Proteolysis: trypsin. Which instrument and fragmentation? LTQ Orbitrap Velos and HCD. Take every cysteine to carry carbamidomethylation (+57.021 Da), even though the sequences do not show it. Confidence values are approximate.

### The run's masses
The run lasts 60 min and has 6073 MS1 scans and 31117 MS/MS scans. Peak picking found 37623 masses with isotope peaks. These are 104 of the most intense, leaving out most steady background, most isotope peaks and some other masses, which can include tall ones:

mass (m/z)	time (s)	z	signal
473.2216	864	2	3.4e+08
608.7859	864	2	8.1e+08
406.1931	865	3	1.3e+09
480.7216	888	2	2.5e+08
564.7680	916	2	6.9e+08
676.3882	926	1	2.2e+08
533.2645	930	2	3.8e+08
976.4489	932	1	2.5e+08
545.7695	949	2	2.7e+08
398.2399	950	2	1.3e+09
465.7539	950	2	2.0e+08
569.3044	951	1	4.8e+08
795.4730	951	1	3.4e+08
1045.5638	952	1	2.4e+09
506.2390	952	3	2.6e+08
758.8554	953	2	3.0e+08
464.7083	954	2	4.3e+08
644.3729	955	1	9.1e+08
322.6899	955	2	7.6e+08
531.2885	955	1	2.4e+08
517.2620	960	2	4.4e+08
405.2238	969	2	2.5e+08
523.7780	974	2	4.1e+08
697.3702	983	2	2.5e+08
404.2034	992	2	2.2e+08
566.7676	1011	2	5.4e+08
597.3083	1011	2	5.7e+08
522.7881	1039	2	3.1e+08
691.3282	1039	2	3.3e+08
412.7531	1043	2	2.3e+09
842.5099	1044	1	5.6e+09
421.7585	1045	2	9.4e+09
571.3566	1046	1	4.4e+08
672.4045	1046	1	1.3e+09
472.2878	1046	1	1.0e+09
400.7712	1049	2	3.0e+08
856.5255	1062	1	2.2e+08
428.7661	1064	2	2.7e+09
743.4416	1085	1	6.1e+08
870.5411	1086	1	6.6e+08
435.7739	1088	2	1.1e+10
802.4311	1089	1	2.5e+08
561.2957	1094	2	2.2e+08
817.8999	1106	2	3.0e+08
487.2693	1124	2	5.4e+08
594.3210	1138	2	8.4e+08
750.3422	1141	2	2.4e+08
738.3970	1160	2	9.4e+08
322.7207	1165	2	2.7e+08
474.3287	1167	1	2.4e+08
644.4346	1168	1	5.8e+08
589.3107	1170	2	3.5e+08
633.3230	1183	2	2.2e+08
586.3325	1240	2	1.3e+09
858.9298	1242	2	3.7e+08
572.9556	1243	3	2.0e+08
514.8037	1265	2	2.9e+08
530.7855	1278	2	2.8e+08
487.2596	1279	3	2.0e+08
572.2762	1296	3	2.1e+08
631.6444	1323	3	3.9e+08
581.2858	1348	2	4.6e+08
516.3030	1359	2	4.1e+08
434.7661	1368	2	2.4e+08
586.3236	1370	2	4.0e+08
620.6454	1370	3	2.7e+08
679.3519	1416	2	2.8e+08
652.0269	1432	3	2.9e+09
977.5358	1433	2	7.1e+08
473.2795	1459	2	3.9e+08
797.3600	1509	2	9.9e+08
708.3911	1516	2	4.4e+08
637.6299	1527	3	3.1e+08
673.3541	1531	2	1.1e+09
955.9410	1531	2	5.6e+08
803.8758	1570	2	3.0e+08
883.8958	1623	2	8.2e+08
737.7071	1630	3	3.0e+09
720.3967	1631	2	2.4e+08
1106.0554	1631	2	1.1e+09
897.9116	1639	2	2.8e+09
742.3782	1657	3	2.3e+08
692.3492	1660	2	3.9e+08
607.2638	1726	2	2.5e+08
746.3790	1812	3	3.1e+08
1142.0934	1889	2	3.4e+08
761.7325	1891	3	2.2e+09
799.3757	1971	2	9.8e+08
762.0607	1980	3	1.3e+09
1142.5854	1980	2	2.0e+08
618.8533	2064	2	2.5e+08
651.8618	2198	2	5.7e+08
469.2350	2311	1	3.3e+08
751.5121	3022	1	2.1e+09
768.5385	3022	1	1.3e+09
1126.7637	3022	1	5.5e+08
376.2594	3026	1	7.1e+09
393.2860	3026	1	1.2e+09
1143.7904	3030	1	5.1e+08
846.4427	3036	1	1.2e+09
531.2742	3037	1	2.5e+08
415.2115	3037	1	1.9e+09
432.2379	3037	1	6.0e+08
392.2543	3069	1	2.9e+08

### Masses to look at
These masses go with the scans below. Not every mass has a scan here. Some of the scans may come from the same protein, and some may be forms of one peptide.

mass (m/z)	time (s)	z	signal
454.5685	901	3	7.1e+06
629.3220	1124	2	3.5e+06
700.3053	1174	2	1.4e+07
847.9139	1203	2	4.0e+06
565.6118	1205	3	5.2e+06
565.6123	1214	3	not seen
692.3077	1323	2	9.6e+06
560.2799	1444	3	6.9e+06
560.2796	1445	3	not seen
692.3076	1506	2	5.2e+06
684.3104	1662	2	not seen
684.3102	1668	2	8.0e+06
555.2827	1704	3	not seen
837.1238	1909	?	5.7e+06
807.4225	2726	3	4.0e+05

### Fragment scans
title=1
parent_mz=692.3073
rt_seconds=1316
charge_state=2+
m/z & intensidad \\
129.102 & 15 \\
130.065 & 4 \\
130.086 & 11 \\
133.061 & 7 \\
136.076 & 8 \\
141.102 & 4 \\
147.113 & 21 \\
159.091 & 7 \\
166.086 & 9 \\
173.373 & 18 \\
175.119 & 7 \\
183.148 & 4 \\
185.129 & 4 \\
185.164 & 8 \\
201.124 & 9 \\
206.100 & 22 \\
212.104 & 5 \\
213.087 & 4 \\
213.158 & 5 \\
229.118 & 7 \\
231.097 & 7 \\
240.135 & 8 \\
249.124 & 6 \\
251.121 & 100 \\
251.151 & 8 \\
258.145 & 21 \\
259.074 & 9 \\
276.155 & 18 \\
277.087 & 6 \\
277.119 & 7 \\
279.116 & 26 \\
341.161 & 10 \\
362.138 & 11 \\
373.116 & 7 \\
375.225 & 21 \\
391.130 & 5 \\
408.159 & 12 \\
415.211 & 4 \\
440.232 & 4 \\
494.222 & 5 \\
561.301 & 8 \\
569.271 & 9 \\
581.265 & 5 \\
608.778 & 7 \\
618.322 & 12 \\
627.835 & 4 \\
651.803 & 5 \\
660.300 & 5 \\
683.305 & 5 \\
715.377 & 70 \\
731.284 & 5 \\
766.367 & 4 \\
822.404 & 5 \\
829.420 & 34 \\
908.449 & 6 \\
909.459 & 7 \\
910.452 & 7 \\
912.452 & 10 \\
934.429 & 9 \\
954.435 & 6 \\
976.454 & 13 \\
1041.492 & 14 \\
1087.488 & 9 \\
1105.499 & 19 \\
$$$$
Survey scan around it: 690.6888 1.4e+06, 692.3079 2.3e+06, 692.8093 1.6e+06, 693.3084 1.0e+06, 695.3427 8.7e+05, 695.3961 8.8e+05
Suggested sequence: MFEM(ox)NPGWVEK, 99%
Peak assignments:
- y1, 147.113
- y2, 276.155
- y3, 375.225
- y4, 561.301
- y5, 618.322
- y6, 715.377
- y7, 829.420
- y7(2+), 415.211
- y8, 976.454
- y9, 1105.499
- b2, 279.116
- b3, 408.159
- y1-H2O, 129.102
- y1-NH3, 130.086
- y2-H2O, 258.145
- y8-CH4SO, 912.452
- y9-CH4SO, 1041.492
- y9-H2O, 1087.488
- a2, 251.121
- prec-H2O(2+), 683.305
- int VE-CO, 201.124
- int NP, 212.104
- int VE, 229.118
- int FE-CO, 249.124
- int EM(ox)-H2O, 259.074
- int EM(ox), 277.087
- int FE, 277.119
- int PGW, 341.161
- int EM(ox)N-H2O, 373.116
- int EM(ox)N, 391.130
- int PGWV, 440.232
- int PGWVE, 569.271
- immonium W, 159.091

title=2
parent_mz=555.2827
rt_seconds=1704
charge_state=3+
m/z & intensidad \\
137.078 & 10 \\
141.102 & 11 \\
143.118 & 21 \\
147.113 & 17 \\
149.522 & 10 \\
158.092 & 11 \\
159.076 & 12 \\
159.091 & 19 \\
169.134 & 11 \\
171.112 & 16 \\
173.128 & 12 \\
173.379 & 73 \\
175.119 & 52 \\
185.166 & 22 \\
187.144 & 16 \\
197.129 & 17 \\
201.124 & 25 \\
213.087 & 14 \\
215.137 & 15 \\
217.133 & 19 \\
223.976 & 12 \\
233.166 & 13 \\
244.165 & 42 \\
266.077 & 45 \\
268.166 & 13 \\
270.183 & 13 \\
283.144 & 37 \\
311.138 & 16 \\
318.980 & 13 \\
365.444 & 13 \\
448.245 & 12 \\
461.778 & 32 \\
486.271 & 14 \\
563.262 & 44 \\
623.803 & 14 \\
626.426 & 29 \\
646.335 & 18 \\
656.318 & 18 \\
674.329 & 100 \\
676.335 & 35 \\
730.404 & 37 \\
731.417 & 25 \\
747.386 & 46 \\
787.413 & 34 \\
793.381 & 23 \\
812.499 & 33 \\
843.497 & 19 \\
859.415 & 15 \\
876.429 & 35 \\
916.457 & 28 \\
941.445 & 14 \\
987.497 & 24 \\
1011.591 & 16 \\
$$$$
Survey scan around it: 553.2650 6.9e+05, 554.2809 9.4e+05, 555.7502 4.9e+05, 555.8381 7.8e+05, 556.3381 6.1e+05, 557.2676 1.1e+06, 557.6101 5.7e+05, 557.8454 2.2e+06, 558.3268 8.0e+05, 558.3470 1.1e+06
Suggested sequence: RMGLSEIEAIQEMR picked at isotope +1, 90%
Peak assignments:
- y1, 175.119
- y4, 563.262
- y6, 747.386
- y7, 876.429
- b6, 674.329
- b7, 787.413
- b8, 916.457
- b9, 987.497
- y1-NH3, 158.092
- b6-H2O, 656.318
- a6, 646.335

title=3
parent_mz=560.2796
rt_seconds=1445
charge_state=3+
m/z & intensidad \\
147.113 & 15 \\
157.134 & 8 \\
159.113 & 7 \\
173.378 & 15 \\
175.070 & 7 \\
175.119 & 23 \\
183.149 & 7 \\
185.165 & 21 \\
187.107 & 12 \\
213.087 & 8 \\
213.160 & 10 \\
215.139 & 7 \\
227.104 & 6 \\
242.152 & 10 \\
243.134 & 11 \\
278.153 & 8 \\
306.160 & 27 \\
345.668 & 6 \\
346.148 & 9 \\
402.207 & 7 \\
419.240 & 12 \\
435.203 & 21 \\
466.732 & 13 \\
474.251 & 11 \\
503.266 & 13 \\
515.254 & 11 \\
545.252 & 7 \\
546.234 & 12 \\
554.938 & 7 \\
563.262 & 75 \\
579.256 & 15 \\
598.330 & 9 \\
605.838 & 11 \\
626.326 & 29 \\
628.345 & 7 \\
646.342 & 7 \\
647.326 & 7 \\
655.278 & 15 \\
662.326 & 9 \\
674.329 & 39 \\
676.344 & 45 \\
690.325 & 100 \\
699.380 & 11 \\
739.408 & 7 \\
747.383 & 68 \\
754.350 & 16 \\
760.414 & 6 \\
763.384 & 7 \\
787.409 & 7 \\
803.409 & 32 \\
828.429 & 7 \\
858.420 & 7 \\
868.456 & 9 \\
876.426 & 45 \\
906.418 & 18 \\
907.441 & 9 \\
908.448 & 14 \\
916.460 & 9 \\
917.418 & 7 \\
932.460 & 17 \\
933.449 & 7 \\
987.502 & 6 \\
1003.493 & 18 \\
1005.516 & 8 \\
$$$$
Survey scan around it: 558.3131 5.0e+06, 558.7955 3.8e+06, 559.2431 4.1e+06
Suggested sequence: RM(ox)GLSEIEAIQEMR, 99%
Peak assignments:
- y1, 175.119
- y2, 306.160
- y3, 435.203
- y4, 563.262
- y5, 676.344
- y6, 747.383
- y7, 876.426
- b4, 474.251
- b6, 690.325
- b6(2+), 345.668
- b7, 803.409
- b7(2+), 402.207
- b8, 932.460
- b8(2+), 466.732
- b9, 1003.493
- y4-H2O, 545.252
- y4-NH3, 546.234
- y7-H2O, 858.420
- b6-CH4SO, 626.326
- b7-CH4SO, 739.408
- b8-CH4SO, 868.456
- a6, 662.326
- int EI-CO, 215.139
- int IQ, 242.152
- int EI, 243.134

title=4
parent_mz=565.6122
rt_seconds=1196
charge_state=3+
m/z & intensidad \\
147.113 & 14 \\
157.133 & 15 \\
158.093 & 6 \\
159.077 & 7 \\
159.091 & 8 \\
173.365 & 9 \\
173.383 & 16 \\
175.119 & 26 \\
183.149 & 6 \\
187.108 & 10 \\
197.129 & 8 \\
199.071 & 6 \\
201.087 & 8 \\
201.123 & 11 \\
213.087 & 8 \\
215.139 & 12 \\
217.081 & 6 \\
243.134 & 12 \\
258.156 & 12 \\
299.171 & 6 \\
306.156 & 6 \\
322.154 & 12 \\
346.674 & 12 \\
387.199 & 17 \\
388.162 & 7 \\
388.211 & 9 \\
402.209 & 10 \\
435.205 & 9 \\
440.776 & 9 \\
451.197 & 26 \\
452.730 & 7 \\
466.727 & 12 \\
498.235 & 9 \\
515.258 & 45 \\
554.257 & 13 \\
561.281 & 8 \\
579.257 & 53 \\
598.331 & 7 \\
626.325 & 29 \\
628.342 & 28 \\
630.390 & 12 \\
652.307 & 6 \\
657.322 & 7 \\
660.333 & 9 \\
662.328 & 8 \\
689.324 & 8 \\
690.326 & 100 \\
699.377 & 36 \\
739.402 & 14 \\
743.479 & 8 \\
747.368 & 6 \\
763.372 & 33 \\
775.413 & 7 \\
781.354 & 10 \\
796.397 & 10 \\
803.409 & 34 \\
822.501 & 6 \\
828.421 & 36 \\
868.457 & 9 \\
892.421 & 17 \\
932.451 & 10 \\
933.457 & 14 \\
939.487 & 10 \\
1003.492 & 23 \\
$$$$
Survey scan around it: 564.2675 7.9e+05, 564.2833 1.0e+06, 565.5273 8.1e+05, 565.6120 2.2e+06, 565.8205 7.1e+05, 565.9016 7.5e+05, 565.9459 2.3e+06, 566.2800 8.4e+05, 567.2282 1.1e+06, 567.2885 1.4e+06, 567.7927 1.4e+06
Against scan 3, the neutral mass is about 16.00 Da heavier. The peaks in common include scan 3's b6, b7, b7(2+), b8, b8(2+), b9 and y1. Moved by the same mass: that scan's y2 to 322.154, y3 to 451.197, y4 to 579.257, y6 to 763.372, y7 to 892.421.
Suggested sequence: RM(ox)GLSEIEAIQEM(ox)R, 99%
Peak assignments:
- y1, 175.119
- y2, 322.154
- y3, 451.197
- y4, 579.257
- y5(2+), 346.674
- y6, 763.372
- y7, 892.421
- b5, 561.281
- b6, 690.326
- b7, 803.409
- b7(2+), 402.209
- b8, 932.451
- b8(2+), 466.727
- b9, 1003.492
- y1-NH3, 158.093
- y2-CH4SO, 258.156
- y3-CH4SO, 387.199
- y4-CH4SO, 515.258
- y5-CH4SO, 628.342
- y6-CH4SO, 699.377
- y7-CH4SO, 828.421
- b6-CH4SO, 626.325
- b8-CH4SO, 868.457
- b9-CH4SO, 939.487
- a6, 662.328
- a7, 775.413

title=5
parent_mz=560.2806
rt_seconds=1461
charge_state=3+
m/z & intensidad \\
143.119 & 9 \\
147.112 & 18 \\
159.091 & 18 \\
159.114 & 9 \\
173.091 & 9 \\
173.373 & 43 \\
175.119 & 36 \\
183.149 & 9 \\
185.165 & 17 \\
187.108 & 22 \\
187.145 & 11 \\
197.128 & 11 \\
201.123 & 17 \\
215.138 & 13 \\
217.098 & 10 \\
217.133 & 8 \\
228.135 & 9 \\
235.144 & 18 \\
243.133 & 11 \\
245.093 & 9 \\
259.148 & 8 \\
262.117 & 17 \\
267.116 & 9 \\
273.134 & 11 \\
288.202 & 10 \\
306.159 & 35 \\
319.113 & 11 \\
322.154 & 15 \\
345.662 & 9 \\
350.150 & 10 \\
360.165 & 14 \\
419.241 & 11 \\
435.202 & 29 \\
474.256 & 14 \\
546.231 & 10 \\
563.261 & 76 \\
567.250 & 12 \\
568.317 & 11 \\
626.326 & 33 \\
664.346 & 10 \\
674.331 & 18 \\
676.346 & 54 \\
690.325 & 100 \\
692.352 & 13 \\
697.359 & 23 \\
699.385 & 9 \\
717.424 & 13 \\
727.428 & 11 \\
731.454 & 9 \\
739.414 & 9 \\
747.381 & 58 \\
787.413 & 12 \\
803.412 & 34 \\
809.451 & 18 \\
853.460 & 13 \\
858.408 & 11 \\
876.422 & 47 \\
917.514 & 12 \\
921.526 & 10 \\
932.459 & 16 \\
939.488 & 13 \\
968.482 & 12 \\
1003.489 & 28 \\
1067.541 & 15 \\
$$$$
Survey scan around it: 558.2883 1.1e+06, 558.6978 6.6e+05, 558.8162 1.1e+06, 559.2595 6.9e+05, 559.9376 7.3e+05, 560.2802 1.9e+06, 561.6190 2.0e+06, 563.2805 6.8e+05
Same precursor as scan 3 and at about the same time. The peaks in common include scan 3's b9, y1, y2, y3, y4, y5, y6 and y7.
Suggested sequence: RM(ox)GLSEIEAIQEMR, 99%
Peak assignments:
- y1, 175.119
- y2, 306.159
- y3, 435.202
- y4, 563.261
- y5, 676.346
- y6, 747.381
- y7, 876.422
- b6, 690.325
- b6(2+), 345.662
- b7, 803.412
- b8, 932.459
- b9, 1003.489
- y4-NH3, 546.231
- y7-H2O, 858.408
- b6-CH4SO, 626.326
- b7-CH4SO, 739.414
- b9-CH4SO, 939.488
- int LS, 201.123
- int EI-CO, 215.138
- int EI, 243.133

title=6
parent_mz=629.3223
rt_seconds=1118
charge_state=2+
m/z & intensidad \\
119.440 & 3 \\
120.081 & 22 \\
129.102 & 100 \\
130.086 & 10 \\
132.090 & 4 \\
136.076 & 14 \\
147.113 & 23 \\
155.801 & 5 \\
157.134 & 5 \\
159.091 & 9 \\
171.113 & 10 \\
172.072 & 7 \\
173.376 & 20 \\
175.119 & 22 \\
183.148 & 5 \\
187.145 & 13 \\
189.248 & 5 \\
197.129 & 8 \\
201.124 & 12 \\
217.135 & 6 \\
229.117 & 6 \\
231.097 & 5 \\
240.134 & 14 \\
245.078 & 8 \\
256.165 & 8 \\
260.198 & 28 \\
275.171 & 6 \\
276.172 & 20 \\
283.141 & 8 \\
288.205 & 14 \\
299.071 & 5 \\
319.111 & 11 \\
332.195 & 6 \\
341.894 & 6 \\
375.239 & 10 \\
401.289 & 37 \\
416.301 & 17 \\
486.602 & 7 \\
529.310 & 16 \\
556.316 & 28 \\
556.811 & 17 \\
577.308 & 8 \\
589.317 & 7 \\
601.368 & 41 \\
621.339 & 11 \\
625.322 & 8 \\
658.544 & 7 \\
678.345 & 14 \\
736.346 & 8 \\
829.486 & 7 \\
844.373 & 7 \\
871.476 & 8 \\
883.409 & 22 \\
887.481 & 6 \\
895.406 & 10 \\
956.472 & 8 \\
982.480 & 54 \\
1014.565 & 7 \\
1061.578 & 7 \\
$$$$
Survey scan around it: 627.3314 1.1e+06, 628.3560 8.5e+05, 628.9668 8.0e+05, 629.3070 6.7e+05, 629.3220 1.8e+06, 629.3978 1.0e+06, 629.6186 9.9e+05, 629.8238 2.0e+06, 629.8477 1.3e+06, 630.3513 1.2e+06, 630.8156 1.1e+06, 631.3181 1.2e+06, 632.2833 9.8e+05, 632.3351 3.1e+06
Suggested sequence: FKVEESYDLK, 90%
Peak assignments:
- y1, 147.113
- y2, 260.198
- y5, 625.322
- y8, 982.480
- b2, 276.172
- b3, 375.239
- b7, 883.409
- y1-H2O, 129.102
- y1-NH3, 130.086
- y6-H2O, 736.346
- immonium F, 120.081
- immonium Y, 136.076

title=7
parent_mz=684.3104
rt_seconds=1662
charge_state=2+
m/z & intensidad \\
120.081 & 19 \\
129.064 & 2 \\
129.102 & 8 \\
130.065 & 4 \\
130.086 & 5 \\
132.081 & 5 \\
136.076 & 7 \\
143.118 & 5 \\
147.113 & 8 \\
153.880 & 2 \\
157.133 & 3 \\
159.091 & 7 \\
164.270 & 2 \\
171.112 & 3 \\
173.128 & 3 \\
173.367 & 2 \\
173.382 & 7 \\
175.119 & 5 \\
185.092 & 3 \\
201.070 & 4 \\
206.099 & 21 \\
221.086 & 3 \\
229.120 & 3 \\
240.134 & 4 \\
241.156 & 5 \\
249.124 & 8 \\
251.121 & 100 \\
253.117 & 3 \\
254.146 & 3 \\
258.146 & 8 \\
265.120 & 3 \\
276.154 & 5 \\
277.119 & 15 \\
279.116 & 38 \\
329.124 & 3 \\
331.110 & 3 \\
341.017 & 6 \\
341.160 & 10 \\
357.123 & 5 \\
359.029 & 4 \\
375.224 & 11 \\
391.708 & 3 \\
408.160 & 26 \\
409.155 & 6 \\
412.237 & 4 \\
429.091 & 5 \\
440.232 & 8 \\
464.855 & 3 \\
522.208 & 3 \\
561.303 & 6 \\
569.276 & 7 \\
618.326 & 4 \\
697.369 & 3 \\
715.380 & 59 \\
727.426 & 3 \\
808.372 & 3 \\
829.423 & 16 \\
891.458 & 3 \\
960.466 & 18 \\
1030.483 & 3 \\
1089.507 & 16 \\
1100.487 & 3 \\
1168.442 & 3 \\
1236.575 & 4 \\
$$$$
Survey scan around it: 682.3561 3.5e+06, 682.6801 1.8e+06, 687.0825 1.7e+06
Against scan 1, the neutral mass is about 15.99 Da lighter. The peaks in common include scan 1's b3, y1, y2, y3, y4, y5, y6 and y7. Shifted by that mass: scan 1's y8 to 960.466, y9 to 1089.507.
Suggested sequence: MFEMNPGWVEK, 99%
Peak assignments:
- y1, 147.113
- y2, 276.154
- y3, 375.224
- y4, 561.303
- y5, 618.326
- y6, 715.380
- y7, 829.423
- y8, 960.466
- y9, 1089.507
- y10, 1236.575
- b2, 279.116
- b3, 408.160
- y1-H2O, 129.102
- y1-NH3, 130.086
- y2-H2O, 258.146
- y6-H2O, 697.369
- a2, 251.121
- int VE, 229.120
- int FE-CO, 249.124
- int FE, 277.119
- int PGW, 341.160
- int PGWV, 440.232
- int PGWVE, 569.276
- immonium F, 120.081
- immonium W, 159.091

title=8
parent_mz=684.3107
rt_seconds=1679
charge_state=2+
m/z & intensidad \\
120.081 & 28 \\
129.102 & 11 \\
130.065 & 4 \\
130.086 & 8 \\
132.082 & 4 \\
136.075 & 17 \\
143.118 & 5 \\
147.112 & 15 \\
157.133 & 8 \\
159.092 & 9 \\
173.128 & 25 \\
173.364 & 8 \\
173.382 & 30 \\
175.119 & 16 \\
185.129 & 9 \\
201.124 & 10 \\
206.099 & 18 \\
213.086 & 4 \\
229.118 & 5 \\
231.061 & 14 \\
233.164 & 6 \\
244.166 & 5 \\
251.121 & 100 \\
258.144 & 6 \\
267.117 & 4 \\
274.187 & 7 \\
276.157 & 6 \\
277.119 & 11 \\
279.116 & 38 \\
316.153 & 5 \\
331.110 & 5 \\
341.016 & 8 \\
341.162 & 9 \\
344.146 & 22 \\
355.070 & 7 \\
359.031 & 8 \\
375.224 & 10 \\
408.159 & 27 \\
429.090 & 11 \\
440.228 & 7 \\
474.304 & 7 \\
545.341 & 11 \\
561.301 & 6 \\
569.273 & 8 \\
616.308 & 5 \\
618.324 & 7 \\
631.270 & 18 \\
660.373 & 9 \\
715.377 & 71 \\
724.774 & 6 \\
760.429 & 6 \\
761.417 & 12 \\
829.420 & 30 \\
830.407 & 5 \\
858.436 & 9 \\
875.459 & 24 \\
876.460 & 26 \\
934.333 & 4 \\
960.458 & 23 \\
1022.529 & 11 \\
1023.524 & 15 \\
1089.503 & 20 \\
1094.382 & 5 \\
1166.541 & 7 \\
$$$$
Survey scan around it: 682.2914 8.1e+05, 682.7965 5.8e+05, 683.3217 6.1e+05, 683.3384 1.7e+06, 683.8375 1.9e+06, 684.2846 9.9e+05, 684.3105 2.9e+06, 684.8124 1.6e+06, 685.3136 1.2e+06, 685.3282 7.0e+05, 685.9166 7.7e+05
Same precursor as scan 7 and at about the same time. Shared peaks include scan 7's y2, y3, y4, y5, y6, y7, y8 and y9.
Suggested sequence: MFEMNPGWVEK, 99%
Peak assignments:
- y1, 147.112
- y2, 276.157
- y3, 375.224
- y4, 561.301
- y5, 618.324
- y6, 715.377
- y7, 829.420
- y8, 960.458
- y9, 1089.503
- b2, 279.116
- b3, 408.159
- y1-H2O, 129.102
- y1-NH3, 130.086
- y2-H2O, 258.144
- a2, 251.121
- int VE-CO, 201.124
- int VE, 229.118
- int FE, 277.119
- int PGW, 341.162
- int PGWV, 440.228
- int PGWVE, 569.273
- immonium F, 120.081
- immonium W, 159.092

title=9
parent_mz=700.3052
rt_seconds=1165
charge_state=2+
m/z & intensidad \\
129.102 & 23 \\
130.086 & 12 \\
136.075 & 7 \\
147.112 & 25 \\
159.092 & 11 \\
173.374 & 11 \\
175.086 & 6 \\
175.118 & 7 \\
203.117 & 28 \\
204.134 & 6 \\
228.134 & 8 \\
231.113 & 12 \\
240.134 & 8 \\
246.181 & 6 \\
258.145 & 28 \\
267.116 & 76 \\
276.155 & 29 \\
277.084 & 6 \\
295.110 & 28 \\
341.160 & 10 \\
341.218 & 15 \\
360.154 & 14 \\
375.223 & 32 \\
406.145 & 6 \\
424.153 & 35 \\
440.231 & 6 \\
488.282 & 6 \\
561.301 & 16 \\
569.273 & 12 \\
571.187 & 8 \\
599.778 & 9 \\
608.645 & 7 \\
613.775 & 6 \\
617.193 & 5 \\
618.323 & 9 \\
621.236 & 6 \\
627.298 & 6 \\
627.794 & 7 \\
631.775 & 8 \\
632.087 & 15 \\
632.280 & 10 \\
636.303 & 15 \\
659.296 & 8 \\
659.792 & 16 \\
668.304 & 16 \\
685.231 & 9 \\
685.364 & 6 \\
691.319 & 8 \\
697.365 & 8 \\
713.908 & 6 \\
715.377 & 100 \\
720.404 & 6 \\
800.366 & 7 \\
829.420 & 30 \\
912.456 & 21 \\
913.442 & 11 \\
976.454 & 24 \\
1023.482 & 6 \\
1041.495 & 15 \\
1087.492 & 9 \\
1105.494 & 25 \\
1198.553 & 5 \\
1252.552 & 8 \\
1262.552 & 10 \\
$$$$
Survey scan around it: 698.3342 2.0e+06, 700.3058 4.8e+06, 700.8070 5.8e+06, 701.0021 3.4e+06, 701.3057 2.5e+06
Relative to scan 1, the neutral mass is about 16.00 Da heavier. The peaks in common include scan 1's y2, y3, y4, y5, y6, y7, y8 and y9. Shifted by that mass: scan 1's b2 to 295.110, b3 to 424.153.
Suggested sequence: M(ox)FEM(ox)NPGWVEK, 99%
Peak assignments:
- y1, 147.112
- y2, 276.155
- y3, 375.223
- y4, 561.301
- y5, 618.323
- y6, 715.377
- y7, 829.420
- y8, 976.454
- y9, 1105.494
- b2, 295.110
- b3, 424.153
- b4, 571.187
- b5, 685.231
- y1-H2O, 129.102
- y1-NH3, 130.086
- y2-H2O, 258.145
- y6-H2O, 697.365
- y8-CH4SO, 912.456
- y9-CH4SO, 1041.495
- y9-H2O, 1087.492
- b2-CH4SO, 231.113
- b3-CH4SO, 360.154
- b3-H2O, 406.145
- b5-CH4SO, 621.236
- a2, 267.116
- prec-CH4SO(2+), 668.304
- int EM(ox), 277.084
- int PGW, 341.160
- int PGWV, 440.231
- int PGWVE, 569.273
- immonium W, 159.092

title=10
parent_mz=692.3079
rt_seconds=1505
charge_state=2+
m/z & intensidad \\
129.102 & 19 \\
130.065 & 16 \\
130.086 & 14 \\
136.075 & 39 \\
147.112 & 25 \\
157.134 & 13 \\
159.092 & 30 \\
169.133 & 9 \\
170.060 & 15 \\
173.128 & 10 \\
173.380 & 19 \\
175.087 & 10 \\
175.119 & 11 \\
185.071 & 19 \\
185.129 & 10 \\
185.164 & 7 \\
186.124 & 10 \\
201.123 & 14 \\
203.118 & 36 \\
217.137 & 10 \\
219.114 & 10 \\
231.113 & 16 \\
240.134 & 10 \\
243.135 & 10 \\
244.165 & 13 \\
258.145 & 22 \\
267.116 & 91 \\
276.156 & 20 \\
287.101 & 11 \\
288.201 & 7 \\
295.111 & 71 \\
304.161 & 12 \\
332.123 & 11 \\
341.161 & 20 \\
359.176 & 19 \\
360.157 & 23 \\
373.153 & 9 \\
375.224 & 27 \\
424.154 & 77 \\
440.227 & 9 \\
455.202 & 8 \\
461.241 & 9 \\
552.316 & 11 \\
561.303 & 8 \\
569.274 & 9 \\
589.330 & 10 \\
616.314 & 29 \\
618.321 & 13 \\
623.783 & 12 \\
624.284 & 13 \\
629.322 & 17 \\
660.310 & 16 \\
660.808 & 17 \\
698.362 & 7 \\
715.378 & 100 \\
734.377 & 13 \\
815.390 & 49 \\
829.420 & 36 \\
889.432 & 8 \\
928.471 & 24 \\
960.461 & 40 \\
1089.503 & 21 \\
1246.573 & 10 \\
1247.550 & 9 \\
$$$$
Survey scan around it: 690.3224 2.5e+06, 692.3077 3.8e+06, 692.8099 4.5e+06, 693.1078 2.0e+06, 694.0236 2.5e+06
Same precursor as scan 1, but 3 min later. A modification may sit on another residue here, which would move the fragments between the two sites. The peaks in common include scan 1's y1, y2, y3, y4, y5, y6 and y7.
Suggested sequence: M(ox)FEMNPGWVEK, 99%
Peak assignments:
- y1, 147.112
- y2, 276.156
- y3, 375.224
- y4, 561.303
- y5, 618.321
- y6, 715.378
- y7, 829.420
- y8, 960.461
- y9, 1089.503
- b2, 295.111
- b3, 424.154
- y1-H2O, 129.102
- y1-NH3, 130.086
- y2-H2O, 258.145
- b2-CH4SO, 231.113
- b3-CH4SO, 360.157
- a2, 267.116
- prec-CH4SO(2+), 660.310
- int PGW, 341.161
- int PGWV, 440.227
- int NPGW, 455.202
- int PGWVE, 569.274
- immonium W, 159.092
- prec-CH4SO(2+) isotope, 660.808

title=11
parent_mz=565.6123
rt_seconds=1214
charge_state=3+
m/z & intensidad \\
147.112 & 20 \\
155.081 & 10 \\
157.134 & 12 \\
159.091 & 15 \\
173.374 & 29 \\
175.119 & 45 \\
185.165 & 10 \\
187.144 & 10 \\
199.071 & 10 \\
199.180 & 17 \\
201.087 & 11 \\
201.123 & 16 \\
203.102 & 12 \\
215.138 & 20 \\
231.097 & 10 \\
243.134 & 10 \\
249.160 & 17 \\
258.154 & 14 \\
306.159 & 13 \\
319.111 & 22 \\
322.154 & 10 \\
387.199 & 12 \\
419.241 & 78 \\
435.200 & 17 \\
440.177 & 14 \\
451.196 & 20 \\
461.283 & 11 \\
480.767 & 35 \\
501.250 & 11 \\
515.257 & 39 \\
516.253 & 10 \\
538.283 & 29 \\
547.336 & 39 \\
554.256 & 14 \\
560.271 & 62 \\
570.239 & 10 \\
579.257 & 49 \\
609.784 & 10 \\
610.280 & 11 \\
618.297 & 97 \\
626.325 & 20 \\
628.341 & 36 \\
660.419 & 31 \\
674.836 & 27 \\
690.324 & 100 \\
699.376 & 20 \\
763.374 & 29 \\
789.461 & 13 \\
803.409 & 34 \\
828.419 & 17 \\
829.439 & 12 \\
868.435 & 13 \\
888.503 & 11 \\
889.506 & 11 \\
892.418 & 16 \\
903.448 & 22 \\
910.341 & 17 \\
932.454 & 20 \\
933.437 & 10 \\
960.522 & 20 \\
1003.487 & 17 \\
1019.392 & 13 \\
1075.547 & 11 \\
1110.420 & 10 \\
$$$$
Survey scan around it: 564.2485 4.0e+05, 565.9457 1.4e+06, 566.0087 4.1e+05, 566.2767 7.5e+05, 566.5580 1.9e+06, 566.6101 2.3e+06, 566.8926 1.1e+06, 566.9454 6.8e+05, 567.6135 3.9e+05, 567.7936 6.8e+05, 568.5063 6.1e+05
The same precursor as scan 4 and at about the same time. The peaks in common include scan 4's b8, b9, y1, y2, y3, y4, y6 and y7.
Suggested sequence: RM(ox)GLSEIEAIQEM(ox)R, 99%
Peak assignments:
- y1, 175.119
- y2, 322.154
- y3, 451.196
- y4, 579.257
- y6, 763.374
- y7, 892.418
- b6, 690.324
- b7, 803.409
- b8, 932.454
- b9, 1003.487
- y2-CH4SO, 258.154
- y3-CH4SO, 387.199
- y4-CH4SO, 515.257
- y5-CH4SO, 628.341
- y6-CH4SO, 699.376
- y7-CH4SO, 828.419
- b6-CH4SO, 626.325

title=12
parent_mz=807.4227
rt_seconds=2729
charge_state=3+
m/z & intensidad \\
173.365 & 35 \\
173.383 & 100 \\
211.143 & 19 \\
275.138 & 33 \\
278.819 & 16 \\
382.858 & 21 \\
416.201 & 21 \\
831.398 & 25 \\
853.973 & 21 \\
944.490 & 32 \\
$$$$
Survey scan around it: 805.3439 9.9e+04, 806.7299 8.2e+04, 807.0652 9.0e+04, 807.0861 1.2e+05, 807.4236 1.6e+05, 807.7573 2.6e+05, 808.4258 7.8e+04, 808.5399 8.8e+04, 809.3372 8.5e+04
Suggested sequence: unidentified

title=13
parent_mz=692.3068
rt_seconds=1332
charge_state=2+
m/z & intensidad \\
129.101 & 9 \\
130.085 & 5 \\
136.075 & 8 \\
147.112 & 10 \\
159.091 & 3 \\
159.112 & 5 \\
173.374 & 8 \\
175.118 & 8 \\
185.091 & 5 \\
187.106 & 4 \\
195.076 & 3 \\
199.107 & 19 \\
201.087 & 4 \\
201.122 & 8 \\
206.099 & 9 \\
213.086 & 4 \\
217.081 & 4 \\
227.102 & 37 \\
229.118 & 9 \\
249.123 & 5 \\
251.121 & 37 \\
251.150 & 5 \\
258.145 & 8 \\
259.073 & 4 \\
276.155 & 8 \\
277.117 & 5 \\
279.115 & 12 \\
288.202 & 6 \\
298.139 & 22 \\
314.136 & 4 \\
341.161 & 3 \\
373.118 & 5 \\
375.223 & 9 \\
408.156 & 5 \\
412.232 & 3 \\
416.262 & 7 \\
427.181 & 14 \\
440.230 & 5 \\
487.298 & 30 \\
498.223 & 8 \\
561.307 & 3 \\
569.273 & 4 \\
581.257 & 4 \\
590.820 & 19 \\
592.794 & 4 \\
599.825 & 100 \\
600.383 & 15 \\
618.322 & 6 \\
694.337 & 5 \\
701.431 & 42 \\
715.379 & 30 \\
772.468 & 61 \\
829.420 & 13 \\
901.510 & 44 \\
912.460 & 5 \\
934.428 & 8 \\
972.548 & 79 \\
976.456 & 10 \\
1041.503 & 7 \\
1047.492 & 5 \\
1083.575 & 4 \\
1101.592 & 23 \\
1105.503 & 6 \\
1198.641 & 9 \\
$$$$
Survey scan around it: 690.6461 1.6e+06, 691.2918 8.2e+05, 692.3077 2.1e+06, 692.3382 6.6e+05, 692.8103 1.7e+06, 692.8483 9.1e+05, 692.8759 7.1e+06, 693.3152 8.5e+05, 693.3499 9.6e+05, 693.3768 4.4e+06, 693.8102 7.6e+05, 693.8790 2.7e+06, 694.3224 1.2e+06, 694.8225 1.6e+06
The same precursor as scan 1 and at about the same time. Shared peaks include scan 1's y2, y3, y4, y5, y6, y7, y8 and y9.
Suggested sequence: MFEM(ox)NPGWVEK, 99%
Peak assignments:
- y1, 147.112
- y2, 276.155
- y3, 375.223
- y4, 561.307
- y5, 618.322
- y6, 715.379
- y7, 829.420
- y8, 976.456
- y9, 1105.503
- b2, 279.115
- b3, 408.156
- y1-H2O, 129.101
- y1-NH3, 130.085
- y2-H2O, 258.145
- y8-CH4SO, 912.460
- y9-CH4SO, 1041.503
- a2, 251.121
- immonium W, 159.091

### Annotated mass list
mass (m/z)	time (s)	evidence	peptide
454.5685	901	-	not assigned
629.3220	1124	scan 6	FKVEESYDLK
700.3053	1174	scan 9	M(ox)FEM(ox)NPGWVEK
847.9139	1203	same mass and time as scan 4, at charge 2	RM(ox)GLSEIEAIQEM(ox)R
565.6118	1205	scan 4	RM(ox)GLSEIEAIQEM(ox)R
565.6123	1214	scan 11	RM(ox)GLSEIEAIQEM(ox)R
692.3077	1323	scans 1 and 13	MFEM(ox)NPGWVEK
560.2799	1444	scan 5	RM(ox)GLSEIEAIQEMR
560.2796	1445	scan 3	RM(ox)GLSEIEAIQEMR
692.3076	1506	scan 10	M(ox)FEMNPGWVEK
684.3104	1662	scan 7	MFEMNPGWVEK
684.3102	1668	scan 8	MFEMNPGWVEK
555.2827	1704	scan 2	RMGLSEIEAIQEMR picked at isotope +1
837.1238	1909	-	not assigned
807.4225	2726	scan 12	not assigned